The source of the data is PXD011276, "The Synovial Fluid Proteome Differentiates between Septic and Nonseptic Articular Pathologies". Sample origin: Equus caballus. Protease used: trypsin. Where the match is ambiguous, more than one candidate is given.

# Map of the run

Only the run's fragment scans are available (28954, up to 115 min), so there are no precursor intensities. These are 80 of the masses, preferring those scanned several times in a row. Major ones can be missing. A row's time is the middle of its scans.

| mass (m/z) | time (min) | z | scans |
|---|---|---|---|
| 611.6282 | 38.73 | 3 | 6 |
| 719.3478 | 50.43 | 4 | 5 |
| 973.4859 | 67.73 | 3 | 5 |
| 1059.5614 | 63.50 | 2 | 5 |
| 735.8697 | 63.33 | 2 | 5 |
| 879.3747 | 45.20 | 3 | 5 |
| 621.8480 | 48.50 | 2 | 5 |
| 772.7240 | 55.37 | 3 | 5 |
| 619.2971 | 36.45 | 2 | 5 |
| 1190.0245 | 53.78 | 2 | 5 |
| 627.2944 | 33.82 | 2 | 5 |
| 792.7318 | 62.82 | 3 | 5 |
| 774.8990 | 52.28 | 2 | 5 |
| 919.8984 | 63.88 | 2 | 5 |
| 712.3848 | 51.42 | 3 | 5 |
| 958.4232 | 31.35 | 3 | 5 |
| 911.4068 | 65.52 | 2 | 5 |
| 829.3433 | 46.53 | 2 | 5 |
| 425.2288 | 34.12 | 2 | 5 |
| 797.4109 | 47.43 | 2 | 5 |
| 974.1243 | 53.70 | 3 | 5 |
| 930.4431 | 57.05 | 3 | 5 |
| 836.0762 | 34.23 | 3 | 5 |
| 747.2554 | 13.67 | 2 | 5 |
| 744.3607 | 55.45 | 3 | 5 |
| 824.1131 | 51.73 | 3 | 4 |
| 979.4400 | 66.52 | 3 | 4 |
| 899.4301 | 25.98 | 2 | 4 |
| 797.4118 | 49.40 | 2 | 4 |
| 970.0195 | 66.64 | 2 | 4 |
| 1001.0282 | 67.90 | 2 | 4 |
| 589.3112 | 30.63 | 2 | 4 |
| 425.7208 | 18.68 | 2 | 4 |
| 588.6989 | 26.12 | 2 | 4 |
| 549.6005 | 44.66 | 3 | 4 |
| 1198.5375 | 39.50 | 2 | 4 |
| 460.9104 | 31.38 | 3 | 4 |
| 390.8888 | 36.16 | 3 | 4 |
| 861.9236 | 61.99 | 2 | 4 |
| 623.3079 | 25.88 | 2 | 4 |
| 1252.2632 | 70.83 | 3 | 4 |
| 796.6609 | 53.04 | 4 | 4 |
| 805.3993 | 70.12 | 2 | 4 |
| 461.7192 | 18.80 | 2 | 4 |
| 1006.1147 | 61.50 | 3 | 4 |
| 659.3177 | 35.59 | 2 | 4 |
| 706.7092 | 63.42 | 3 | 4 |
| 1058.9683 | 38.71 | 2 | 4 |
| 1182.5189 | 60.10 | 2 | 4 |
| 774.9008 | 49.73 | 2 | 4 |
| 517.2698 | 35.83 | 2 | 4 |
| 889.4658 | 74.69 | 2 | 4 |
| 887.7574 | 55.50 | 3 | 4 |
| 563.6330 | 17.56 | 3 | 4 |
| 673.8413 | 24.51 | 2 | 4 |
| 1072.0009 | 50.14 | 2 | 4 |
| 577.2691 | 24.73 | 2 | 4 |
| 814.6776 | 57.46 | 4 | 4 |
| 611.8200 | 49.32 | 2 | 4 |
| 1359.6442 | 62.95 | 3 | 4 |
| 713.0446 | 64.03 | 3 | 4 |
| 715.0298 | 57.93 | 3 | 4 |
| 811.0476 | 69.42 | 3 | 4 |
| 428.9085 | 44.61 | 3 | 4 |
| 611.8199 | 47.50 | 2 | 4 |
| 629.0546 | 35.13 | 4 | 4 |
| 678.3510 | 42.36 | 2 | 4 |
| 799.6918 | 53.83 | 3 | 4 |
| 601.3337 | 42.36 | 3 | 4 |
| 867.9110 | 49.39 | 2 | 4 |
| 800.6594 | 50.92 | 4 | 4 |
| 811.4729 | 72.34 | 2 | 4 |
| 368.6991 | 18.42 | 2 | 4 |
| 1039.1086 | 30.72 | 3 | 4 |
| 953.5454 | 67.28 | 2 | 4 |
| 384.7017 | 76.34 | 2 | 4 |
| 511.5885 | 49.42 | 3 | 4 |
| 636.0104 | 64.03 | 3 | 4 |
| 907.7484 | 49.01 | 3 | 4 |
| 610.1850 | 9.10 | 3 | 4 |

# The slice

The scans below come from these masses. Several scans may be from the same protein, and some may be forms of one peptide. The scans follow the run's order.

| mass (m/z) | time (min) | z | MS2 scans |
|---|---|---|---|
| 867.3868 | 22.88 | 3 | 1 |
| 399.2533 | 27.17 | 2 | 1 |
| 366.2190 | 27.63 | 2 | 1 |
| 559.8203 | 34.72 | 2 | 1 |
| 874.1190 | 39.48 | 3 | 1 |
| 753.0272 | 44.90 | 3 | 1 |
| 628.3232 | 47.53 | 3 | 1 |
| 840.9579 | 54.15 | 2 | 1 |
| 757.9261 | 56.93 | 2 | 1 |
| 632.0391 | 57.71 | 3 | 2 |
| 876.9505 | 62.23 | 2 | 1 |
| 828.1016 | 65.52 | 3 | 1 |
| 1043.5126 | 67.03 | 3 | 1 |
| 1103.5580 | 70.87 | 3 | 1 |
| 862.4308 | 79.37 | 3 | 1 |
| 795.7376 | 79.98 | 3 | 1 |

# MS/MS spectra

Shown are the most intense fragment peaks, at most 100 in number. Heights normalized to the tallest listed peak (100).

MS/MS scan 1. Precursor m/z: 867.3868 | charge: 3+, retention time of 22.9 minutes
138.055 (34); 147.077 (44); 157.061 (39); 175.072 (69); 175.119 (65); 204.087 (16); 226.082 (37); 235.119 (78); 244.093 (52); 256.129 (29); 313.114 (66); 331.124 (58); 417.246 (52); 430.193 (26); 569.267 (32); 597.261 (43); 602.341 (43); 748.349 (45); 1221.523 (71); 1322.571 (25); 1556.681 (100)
Likeliest peptide: SSSSVTASEAHPHTPSSSDESDLER
Estimated confidence: highly likely
Fragment ions:
175.119 y(1)
417.246 y(3)
748.349 y(6)
1221.523 y(11)
1322.571 y(12)
1556.681 y(14)
175.072 b(2)
157.061 b(2)-H2O
244.093 b(3)-H2O
331.124 b(4)-H2O
430.193 b(5)-H2O
147.077 a(2)
235.119 int HP

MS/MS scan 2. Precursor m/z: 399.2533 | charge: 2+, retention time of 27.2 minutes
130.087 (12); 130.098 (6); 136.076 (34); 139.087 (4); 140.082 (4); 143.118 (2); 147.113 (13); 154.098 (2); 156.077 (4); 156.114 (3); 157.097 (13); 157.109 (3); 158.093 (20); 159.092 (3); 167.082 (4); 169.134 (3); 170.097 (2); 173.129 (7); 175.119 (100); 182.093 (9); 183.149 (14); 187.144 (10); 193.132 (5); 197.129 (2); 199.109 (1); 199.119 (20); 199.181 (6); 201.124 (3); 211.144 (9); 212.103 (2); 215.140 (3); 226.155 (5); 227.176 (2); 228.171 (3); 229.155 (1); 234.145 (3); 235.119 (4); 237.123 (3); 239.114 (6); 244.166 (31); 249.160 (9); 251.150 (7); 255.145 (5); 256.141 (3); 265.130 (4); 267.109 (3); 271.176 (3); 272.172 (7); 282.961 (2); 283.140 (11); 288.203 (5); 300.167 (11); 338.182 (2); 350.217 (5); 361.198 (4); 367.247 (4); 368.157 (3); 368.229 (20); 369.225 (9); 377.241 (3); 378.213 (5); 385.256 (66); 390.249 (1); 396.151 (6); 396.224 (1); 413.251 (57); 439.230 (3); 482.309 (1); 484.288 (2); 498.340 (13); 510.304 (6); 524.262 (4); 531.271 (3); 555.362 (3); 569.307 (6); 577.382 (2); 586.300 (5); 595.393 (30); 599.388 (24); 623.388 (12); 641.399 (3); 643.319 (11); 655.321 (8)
Likeliest peptide: NKGIPLR
Estimated confidence: about even
Next best: KGNLPIR (about even)
Another sequence also explains some of the peaks.
Fragment ions (top candidate):
175.119 y(1)
288.203 y(2)
385.256 y(3)
498.340 y(4)
555.362 y(5)
300.167 b(3)
413.251 b(4)
510.304 b(5)
623.388 b(6)
157.109 y(1)-H2O
158.093 y(1)-NH3
271.176 y(2)-NH3
367.247 y(3)-H2O
368.229 y(3)-NH3
283.140 b(3)-NH3
396.224 b(4)-NH3
272.172 a(3)
482.309 a(5)
595.393 a(6)
390.249 parent-H2O²⁺
183.149 int IP-CO
211.144 int IP

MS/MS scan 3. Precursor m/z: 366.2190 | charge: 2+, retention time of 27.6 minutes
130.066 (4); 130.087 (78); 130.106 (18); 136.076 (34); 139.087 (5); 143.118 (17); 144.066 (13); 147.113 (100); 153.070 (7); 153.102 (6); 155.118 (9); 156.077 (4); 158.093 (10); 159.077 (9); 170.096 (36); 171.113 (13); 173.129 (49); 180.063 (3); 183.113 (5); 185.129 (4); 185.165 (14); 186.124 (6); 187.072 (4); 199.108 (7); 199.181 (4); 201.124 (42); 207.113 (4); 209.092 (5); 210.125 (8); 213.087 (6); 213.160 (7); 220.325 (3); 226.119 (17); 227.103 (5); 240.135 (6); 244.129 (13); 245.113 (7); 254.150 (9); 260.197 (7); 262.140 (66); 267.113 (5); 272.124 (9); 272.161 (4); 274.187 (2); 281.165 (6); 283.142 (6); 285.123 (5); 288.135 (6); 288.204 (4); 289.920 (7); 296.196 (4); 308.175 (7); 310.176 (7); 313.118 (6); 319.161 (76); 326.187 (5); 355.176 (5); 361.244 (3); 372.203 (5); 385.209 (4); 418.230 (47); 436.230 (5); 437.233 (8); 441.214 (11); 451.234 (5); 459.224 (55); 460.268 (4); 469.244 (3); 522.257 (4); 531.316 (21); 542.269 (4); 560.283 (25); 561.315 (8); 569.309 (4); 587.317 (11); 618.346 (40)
Likeliest peptide: LSLVGDK
Estimated confidence: almost certain
Fragment ions:
147.113 y(1)
262.140 y(2)
319.161 y(3)
418.230 y(4)
531.316 y(5)
618.346 y(6)
201.124 b(2)
130.087 y(1)-NH3
244.129 y(2)-H2O
245.113 y(2)-NH3
183.113 b(2)-H2O
296.196 b(3)-H2O
173.129 a(2)
185.165 int LV-CO
213.160 int LV
272.124 int VGD
385.209 int LVGD

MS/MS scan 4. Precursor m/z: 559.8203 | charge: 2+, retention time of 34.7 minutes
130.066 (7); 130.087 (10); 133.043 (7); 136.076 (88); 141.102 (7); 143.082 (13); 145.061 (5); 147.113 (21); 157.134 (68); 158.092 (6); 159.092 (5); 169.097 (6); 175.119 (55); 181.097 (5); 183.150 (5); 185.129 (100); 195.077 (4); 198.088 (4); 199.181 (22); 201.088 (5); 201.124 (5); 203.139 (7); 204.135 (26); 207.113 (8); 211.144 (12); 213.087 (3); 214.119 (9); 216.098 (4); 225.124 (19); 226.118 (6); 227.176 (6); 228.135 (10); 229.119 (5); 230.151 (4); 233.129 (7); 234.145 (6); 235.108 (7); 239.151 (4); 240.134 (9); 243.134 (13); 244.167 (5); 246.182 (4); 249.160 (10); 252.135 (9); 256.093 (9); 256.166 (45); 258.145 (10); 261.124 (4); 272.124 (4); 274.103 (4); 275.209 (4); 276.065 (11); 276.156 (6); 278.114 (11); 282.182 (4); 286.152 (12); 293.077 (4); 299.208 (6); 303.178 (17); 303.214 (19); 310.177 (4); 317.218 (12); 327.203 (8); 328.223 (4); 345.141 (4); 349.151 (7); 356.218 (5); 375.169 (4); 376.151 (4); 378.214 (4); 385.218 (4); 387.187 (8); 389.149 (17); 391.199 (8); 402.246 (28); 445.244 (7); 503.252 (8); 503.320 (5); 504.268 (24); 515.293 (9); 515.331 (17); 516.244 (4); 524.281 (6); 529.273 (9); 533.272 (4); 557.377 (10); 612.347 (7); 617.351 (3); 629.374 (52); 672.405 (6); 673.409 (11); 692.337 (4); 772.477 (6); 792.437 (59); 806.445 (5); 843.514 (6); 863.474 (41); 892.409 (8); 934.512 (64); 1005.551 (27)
Likeliest peptide: LAAAYNLVQR
Estimated confidence: almost certain
Fragment ions:
175.119 y(1)
303.178 y(2)
402.246 y(3)
515.331 y(4)
629.374 y(5)
792.437 y(6)
863.474 y(7)
934.512 y(8)
1005.551 y(9)
185.129 b(2)
256.166 b(3)
327.203 b(4)
158.092 y(1)-NH3
286.152 y(2)-NH3
385.218 y(3)-NH3
612.347 y(5)-NH3
157.134 a(2)
299.208 a(4)
143.082 int AA
207.113 int AY-CO
214.119 int AAA
228.135 int NL
235.108 int AY
278.114 int YN
349.151 int AYN
391.199 int YNL
136.076 imm(Y)

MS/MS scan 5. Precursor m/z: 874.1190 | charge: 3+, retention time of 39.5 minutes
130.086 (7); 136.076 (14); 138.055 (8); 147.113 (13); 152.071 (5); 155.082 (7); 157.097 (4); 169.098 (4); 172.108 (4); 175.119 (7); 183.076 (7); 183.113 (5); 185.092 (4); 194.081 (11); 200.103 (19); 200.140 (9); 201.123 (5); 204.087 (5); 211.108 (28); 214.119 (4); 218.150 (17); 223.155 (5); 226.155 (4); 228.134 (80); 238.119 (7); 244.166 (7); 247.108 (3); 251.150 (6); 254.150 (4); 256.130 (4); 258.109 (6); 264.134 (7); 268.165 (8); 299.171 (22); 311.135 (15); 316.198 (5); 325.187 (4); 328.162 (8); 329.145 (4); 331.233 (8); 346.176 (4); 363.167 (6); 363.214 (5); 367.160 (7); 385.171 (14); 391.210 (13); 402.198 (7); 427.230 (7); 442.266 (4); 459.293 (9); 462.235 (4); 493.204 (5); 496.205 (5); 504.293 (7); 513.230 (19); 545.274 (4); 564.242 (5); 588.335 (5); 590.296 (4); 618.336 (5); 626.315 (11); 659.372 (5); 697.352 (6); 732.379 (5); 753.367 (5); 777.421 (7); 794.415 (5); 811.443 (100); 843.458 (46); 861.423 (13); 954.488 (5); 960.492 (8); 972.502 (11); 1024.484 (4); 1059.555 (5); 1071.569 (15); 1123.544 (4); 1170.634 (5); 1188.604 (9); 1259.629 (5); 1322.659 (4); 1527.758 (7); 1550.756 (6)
Likeliest peptide: VQAQYPGVHINNEVVEPSAEQIAK
Estimated confidence: almost certain
Fragment ions:
147.113 y(1)
218.150 y(2)
331.233 y(3)
459.293 y(4)
588.335 y(5)
659.372 y(6)
843.458 y(8)
972.502 y(9)
1071.569 y(10)
1170.634 y(11)
1527.758 y(14)
228.134 b(2)
299.171 b(3)
427.230 b(4)
590.296 b(5)
130.086 y(1)-NH3
201.123 y(2)-NH3
442.266 y(4)-NH3
954.488 y(9)-H2O
1188.604 y(22)-NH3²⁺
211.108 b(2)-NH3
200.140 a(2)
155.082 int PG
157.097 int GV
172.108 int QA-CO
185.092 int PS
200.103 int QA
223.155 int HI-CO
238.119 int PSA-H2O
251.150 int HI
254.150 int PGV
256.130 int PSA
258.109 int EQ
311.135 int AEQ-H2O
328.162 int QAQ
329.145 int AEQ
363.167 int AQY
385.171 int EPSA
391.210 int PGVH
504.293 int PGVHI
513.230 int PSAEQ
618.336 int PGVHIN
626.315 int PSAEQI
136.076 imm(Y)

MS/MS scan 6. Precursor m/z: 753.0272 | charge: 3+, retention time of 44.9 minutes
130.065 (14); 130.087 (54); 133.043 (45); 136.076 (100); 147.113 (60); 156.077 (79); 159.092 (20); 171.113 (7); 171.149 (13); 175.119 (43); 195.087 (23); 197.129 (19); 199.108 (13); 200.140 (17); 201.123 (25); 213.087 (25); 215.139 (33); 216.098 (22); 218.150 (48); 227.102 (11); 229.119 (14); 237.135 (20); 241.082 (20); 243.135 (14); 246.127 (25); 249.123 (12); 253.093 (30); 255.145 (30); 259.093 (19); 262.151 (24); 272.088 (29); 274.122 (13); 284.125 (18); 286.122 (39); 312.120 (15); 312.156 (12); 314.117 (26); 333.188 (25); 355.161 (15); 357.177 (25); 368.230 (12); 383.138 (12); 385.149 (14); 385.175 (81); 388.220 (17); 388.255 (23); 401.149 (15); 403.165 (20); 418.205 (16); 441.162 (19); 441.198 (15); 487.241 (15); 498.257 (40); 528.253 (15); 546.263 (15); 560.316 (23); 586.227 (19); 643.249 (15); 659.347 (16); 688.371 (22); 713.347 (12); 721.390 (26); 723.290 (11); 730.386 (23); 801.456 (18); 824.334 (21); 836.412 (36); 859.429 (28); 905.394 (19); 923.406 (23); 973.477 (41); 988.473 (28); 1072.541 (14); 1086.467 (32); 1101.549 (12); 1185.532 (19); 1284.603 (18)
Likeliest peptide: C[Pyro-carbamidomethyl]GISQGHTVYVVHDGFEGLAK
Estimated confidence: more likely than not
Fragment ions:
147.113 y(1)
218.150 y(2)
388.255 y(4)
721.390 y(7)
836.412 y(8)
973.477 y(9)
487.241 y(9)²⁺
1072.541 y(10)
314.117 b(3)
401.149 b(4)
586.227 b(6)
723.290 b(7)
824.334 b(8)
923.406 b(9)
1086.467 b(10)
1185.532 b(11)
1284.603 b(12)
130.087 y(1)-NH3
200.140 y(2)-H2O
201.123 y(2)-NH3
383.138 b(4)-H2O
905.394 b(9)-H2O
286.122 a(3)
136.076 imm(Y)

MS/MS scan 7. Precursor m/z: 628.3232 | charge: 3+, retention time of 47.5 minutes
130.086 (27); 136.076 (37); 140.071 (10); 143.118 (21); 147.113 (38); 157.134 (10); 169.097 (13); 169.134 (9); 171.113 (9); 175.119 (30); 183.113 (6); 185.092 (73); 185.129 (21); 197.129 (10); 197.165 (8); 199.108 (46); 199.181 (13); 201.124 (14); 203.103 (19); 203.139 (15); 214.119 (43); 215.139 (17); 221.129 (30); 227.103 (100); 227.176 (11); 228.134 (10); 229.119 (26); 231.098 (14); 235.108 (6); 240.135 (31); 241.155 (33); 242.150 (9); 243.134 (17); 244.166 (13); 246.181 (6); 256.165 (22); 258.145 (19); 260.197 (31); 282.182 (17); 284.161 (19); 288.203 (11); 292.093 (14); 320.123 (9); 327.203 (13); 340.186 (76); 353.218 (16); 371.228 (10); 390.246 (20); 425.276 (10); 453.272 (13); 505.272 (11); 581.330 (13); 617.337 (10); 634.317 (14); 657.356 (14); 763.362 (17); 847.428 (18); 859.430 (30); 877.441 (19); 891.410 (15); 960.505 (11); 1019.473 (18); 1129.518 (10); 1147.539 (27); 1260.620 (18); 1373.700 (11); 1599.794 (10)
Likeliest peptide: [Acetyl]-AAVPELLQQQEEDRSK
Estimated confidence: almost certain
Fragment ions:
147.113 y(1)
390.246 y(3)
505.272 y(4)
634.317 y(5)
763.362 y(6)
891.410 y(7)
1019.473 y(8)
1147.539 y(9)
1260.620 y(10)
1373.700 y(11)
1599.794 y(13)
185.092 b(2)
284.161 b(3)
130.086 y(1)-NH3
1129.518 y(9)-H2O
256.165 a(3)
340.186 int PEL
453.272 int PELL
581.330 int PELLQ

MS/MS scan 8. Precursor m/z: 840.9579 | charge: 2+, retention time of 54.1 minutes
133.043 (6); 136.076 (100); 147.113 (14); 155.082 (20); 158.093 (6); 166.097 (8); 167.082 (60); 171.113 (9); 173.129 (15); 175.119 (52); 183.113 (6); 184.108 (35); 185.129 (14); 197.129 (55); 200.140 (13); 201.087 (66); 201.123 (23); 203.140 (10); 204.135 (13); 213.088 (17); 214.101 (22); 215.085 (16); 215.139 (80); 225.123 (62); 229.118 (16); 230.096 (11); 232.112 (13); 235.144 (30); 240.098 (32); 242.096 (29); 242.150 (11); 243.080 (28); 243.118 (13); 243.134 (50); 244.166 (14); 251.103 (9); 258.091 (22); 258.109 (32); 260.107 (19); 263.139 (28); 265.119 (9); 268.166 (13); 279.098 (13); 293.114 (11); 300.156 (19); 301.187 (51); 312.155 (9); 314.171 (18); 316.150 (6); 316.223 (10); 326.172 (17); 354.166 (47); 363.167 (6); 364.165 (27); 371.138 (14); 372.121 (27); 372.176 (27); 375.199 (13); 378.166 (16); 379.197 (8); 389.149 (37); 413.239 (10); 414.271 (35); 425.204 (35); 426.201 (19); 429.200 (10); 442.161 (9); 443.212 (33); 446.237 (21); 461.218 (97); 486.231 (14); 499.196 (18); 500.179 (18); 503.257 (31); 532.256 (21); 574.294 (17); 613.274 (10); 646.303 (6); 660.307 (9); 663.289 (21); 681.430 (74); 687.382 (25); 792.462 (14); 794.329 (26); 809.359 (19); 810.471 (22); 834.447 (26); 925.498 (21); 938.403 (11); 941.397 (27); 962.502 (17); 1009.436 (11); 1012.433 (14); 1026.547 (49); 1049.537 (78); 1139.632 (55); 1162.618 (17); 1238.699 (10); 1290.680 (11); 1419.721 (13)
Likeliest peptide: ELEAVLTDEPGLLGPK
Estimated confidence: almost certain
Fragment ions:
147.113 y(1)
244.166 y(2)
301.187 y(3)
414.271 y(4)
681.430 y(7)
810.471 y(8)
925.498 y(9)
1026.547 y(10)
1139.632 y(11)
1238.699 y(12)
243.134 b(2)
372.176 b(3)
443.212 b(4)
792.462 y(8)-H2O
225.123 b(2)-H2O
354.166 b(3)-H2O
425.204 b(4)-H2O
215.139 a(2)
268.166 int PGL
300.156 int EAV
314.171 int LEA
413.239 int LEAV
Further peaks fit a co-eluting peptide: QMEQISQFLQAAER (2+), giving y(1) 175.119, b(2) 260.107, y(3) 375.199, b(3) 389.149, y(4) 446.237, y(5) 574.294, y(6) 687.382, y(7) 834.447, y(8) 962.502, y(9) 1049.537, y(10) 1162.618, y(11) 1290.680, y(12) 1419.721

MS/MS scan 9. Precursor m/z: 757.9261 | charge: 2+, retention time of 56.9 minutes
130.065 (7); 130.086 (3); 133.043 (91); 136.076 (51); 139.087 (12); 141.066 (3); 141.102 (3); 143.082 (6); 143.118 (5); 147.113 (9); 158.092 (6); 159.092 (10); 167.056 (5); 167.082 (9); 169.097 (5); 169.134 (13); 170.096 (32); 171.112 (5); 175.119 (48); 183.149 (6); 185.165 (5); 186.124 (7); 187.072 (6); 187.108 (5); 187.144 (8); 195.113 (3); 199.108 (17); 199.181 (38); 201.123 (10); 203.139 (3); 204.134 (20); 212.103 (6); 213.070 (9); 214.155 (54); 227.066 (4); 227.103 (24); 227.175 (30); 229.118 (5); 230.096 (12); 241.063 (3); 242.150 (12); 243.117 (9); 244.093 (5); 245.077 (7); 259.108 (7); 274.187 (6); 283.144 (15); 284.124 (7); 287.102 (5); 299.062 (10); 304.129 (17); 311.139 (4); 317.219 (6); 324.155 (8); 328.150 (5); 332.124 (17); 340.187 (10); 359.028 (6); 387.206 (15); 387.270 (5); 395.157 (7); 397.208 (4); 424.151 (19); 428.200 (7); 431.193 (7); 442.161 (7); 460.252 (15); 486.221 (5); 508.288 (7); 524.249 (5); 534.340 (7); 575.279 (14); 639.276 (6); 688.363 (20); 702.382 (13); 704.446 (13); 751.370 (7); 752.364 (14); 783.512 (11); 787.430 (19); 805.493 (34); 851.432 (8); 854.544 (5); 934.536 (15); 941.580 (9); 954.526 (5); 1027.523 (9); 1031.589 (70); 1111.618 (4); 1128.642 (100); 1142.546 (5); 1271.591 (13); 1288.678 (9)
Likeliest peptide: LLC[Carbamidomethyl]PPETGLFLVR
Estimated confidence: almost certain
Fragment ions:
175.119 y(1)
274.187 y(2)
387.270 y(3)
534.340 y(4)
704.446 y(6)
805.493 y(7)
934.536 y(8)
1031.589 y(9)
1128.642 y(10)
1288.678 y(11)
227.175 b(2)
387.206 b(3)
158.092 y(1)-NH3
1111.618 y(10)-NH3
199.181 a(2)
324.155 int PPE
328.150 int PET
133.043 imm(C(cam))

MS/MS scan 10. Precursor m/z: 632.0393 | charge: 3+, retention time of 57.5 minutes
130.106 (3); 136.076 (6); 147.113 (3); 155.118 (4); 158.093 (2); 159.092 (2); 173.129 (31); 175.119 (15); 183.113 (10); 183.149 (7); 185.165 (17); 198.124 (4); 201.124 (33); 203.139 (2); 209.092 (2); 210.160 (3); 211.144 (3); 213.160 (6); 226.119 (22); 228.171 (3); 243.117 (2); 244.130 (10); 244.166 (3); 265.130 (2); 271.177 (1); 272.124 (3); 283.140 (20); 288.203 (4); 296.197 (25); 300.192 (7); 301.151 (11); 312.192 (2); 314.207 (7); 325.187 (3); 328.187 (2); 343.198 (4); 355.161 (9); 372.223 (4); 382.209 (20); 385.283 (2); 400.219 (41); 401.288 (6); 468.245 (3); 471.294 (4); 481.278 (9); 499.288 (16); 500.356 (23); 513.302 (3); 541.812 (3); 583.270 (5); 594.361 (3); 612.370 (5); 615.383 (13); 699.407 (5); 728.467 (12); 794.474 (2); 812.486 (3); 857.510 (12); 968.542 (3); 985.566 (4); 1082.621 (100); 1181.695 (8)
Likeliest peptide: LSLVGDKVPQELDVLLR
Estimated confidence: almost certain
Fragment ions:
175.119 y(1)
288.203 y(2)
401.288 y(3)
500.356 y(4)
615.383 y(5)
728.467 y(6)
857.510 y(7)
985.566 y(8)
1082.621 y(9)
541.812 y(9)²⁺
1181.695 y(10)
201.124 b(2)
314.207 b(3)
812.486 b(8)
158.093 y(1)-NH3
271.177 y(2)-NH3
968.542 y(8)-NH3
183.113 b(2)-H2O
296.197 b(3)-H2O
794.474 b(8)-H2O
173.129 a(2)
185.165 int LV-CO
198.124 int PQ-CO
213.160 int LV
226.119 int PQ
228.171 int KV
244.130 int DK
272.124 int VGD
300.192 int SLV
301.151 int GDK
325.187 int VPQ
328.187 int LDV
343.198 int DKV
355.161 int PQE
400.219 int VGDK
468.245 int PQEL
583.270 int PQELD

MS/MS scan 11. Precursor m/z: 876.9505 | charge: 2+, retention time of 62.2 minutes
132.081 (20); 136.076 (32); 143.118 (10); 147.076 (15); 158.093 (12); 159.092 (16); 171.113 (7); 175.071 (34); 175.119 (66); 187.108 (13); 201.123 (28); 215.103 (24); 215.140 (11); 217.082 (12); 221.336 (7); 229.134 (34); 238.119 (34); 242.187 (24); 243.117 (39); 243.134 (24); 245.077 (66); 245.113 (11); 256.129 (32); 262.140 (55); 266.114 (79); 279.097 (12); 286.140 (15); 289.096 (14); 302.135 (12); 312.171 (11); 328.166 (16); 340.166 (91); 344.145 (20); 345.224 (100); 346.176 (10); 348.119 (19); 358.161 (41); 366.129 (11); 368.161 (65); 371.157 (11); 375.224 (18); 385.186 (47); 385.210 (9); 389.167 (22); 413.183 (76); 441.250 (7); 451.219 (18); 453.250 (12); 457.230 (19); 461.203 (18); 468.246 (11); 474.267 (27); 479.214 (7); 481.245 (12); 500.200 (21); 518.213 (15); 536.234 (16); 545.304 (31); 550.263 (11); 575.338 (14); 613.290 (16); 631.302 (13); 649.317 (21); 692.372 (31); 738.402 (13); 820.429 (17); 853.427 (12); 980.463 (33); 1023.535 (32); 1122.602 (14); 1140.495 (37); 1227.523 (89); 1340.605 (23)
Likeliest peptide: SSVDELVGIDYSLLKD
Estimated confidence: almost certain
Fragment ions:
262.140 y(2)
375.224 y(3)
575.338 y(5)
738.402 y(6)
853.427 y(7)
1023.535 y(9)
1122.602 y(10)
175.071 b(2)
389.167 b(4)
518.213 b(5)
245.113 y(2)-NH3
256.129 b(3)-H2O
371.157 b(4)-H2O
500.200 b(5)-H2O
613.290 b(6)-H2O
147.076 a(2)
136.076 imm(Y)

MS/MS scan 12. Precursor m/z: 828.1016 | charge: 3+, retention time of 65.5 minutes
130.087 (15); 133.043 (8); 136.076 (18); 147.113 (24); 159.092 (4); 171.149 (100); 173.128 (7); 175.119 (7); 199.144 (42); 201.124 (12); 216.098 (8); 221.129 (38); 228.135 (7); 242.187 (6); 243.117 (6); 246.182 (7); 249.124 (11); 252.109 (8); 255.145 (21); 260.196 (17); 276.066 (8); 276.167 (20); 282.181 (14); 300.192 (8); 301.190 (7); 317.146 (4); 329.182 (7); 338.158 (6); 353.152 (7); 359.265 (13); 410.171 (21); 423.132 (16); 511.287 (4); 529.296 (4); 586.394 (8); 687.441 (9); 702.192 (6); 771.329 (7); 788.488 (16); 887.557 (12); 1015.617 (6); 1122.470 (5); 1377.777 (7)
Likeliest peptide: VVTFC[Carbamidomethyl]DFVHNTFQVTTGGIVLK
Estimated confidence: almost certain
Fragment ions:
147.113 y(1)
260.196 y(2)
359.265 y(3)
586.394 y(6)
687.441 y(7)
788.488 y(8)
887.557 y(9)
1015.617 y(10)
1377.777 y(13)
199.144 b(2)
300.192 b(3)
130.087 y(1)-NH3
242.187 y(2)-H2O
282.181 b(3)-H2O
171.149 a(2)
173.128 int VT-CO
201.124 int VT
216.098 int NT
221.129 int TF-CO
228.135 int QV
249.124 int TF
252.109 int HN
276.066 int C[Carbamidomethyl]D
317.146 int TTGG
329.182 int QVT
423.132 int FC[Carbamidomethyl]D
133.043 imm(C(cam))

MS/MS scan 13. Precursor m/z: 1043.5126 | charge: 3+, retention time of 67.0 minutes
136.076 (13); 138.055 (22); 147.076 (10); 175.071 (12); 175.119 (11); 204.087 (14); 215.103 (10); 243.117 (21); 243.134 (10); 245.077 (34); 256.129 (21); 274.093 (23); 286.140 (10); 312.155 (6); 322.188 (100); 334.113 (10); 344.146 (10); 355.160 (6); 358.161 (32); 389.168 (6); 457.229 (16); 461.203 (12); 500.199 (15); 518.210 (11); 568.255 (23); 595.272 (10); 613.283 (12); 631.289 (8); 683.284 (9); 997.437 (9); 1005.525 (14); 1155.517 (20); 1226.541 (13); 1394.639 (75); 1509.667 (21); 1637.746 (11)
Relative to scan 11, the neutral mass is about 1375.63 Da heavier. Recurring here: scan 11's b(2), b(4) and b(5). Moved by the same mass: scan 11's y(2) to 1637.746 (y(15) here).
Likeliest peptide: SSVDELVGIDYSLLKDPAASASNLDMDFR
Estimated confidence: almost certain
Fragment ions:
175.119 y(1)
322.188 y(2)
568.255 y(4)
683.284 y(5)
997.437 y(8)
1155.517 y(10)
1226.541 y(11)
1394.639 y(13)
1509.667 y(14)
1637.746 y(15)
175.071 b(2)
389.168 b(4)
518.210 b(5)
631.289 b(6)
256.129 b(3)-H2O
500.199 b(5)-H2O
613.283 b(6)-H2O
147.076 a(2)
215.103 int VD
243.134 int EL
245.077 int DE
286.140 int GID
344.146 int VDE
355.160 int DPAA
358.161 int DEL
457.229 int VDEL
136.076 imm(Y)

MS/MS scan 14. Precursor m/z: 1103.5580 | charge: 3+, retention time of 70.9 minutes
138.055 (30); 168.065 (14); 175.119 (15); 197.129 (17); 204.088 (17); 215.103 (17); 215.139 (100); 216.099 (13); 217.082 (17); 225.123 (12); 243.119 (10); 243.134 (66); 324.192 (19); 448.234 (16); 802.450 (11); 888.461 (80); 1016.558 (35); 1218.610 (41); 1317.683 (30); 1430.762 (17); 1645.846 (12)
Likeliest peptide: EIVDTNGAGDAFVGGFLSQLVSDKPLTEC[Carbamidomethyl]IR
Estimated confidence: highly likely
Fragment ions:
175.119 y(1)
448.234 y(3)
888.461 y(7)
1016.558 y(8)
1218.610 y(10)
1317.683 y(11)
1430.762 y(12)
1645.846 y(14)
243.134 b(2)
225.123 b(2)-H2O
324.192 b(3)-H2O
215.139 a(2)
215.103 int VD
216.099 int TN
217.082 int DT

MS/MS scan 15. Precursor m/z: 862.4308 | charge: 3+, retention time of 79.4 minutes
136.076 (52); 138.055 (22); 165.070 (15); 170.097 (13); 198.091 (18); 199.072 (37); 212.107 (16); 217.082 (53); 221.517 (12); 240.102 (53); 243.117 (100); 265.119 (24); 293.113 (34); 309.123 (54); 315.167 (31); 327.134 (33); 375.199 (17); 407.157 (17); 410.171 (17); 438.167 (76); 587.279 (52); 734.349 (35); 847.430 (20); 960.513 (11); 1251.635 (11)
Likeliest peptide: NSLLGMEGANSIFSGFLLFPDREA
Estimated confidence: highly likely
Fragment ions:
375.199 y(3)
587.279 y(5)
734.349 y(6)
847.430 y(7)
960.513 y(8)
1251.635 y(11)
315.167 b(3)

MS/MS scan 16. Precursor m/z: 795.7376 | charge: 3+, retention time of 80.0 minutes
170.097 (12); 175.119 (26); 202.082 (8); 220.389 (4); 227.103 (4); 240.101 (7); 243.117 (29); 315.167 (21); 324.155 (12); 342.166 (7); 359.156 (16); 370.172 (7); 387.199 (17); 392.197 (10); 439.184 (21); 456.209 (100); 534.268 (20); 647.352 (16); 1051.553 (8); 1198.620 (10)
Compared with scan 15, the neutral mass is about 200.08 Da lighter. Shared peaks include scan 15's b(3). Moved by the same mass: that scan's y(3) to 175.119 (y(1) here), y(5) to 387.199 (y(3) here), y(6) to 534.268 (y(4) here), y(7) to 647.352 (y(5) here), y(11) to 1051.553 (y(9) here).
Likeliest peptide: NSLLGMEGANSIFSGFLLFPDR
Estimated confidence: highly likely
Fragment ions:
175.119 y(1)
387.199 y(3)
534.268 y(4)
647.352 y(5)
1051.553 y(9)
1198.620 y(10)
202.082 b(2)
315.167 b(3)
370.172 y(3)-NH3

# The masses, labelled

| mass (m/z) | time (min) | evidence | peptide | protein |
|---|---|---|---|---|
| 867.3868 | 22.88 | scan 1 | SSSSVTASEAHPHTPSSSDESDLER | VASP |
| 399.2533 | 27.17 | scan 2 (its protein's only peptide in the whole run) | NKGIPLR (uncertain) | Double-headed protease inhibitor, submandibular gland (A0A3Q2H485), if the peptide is right (rests on one peptide) |
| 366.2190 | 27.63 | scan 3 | LSLVGDK | PLTP |
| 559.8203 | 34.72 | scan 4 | LAAAYNLVQR | PFKL |
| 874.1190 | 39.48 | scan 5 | VQAQYPGVHINNEVVEPSAEQIAK | HNMT |
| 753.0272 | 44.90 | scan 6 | C[Pyro-carbamidomethyl]GISQGHTVYVVHDGFEGLAK (uncertain) | PFKL, if the peptide is right |
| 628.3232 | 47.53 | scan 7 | [Acetyl]-AAVPELLQQQEEDRSK | SNX5 |
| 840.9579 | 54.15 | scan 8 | ELEAVLTDEPGLLGPK | NCKAP1L |
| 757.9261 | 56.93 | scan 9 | LLC[Carbamidomethyl]PPETGLFLVR | CSK |
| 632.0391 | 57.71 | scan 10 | LSLVGDKVPQELDVLLR | PLTP |
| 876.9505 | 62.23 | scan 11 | SSVDELVGIDYSLLKD | PLTP |
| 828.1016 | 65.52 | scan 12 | VVTFC[Carbamidomethyl]DFVHNTFQVTTGGIVLK | C1QB |
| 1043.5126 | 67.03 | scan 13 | SSVDELVGIDYSLLKDPAASASNLDMDFR | PLTP |
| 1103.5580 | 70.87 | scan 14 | EIVDTNGAGDAFVGGFLSQLVSDKPLTEC[Carbamidomethyl]IR | Adenosine kinase (A0A9R1SKR4) |
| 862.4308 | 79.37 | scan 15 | NSLLGMEGANSIFSGFLLFPDREA | C1QB |
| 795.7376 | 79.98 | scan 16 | NSLLGMEGANSIFSGFLLFPDR | C1QB |

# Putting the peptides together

- Scans 3, 10, 11 and 13: 4 peptides of Phospholipid transfer protein (PLTP, F7CR03). These scans cover residues 258-286 and 339-355 of its 547 residues.
- Scans 12, 15 and 16: 3 peptides of Adiponectin A (C1QB, F7BUV8). These scans cover residues 193-214 and 229-252 of its 252 residues.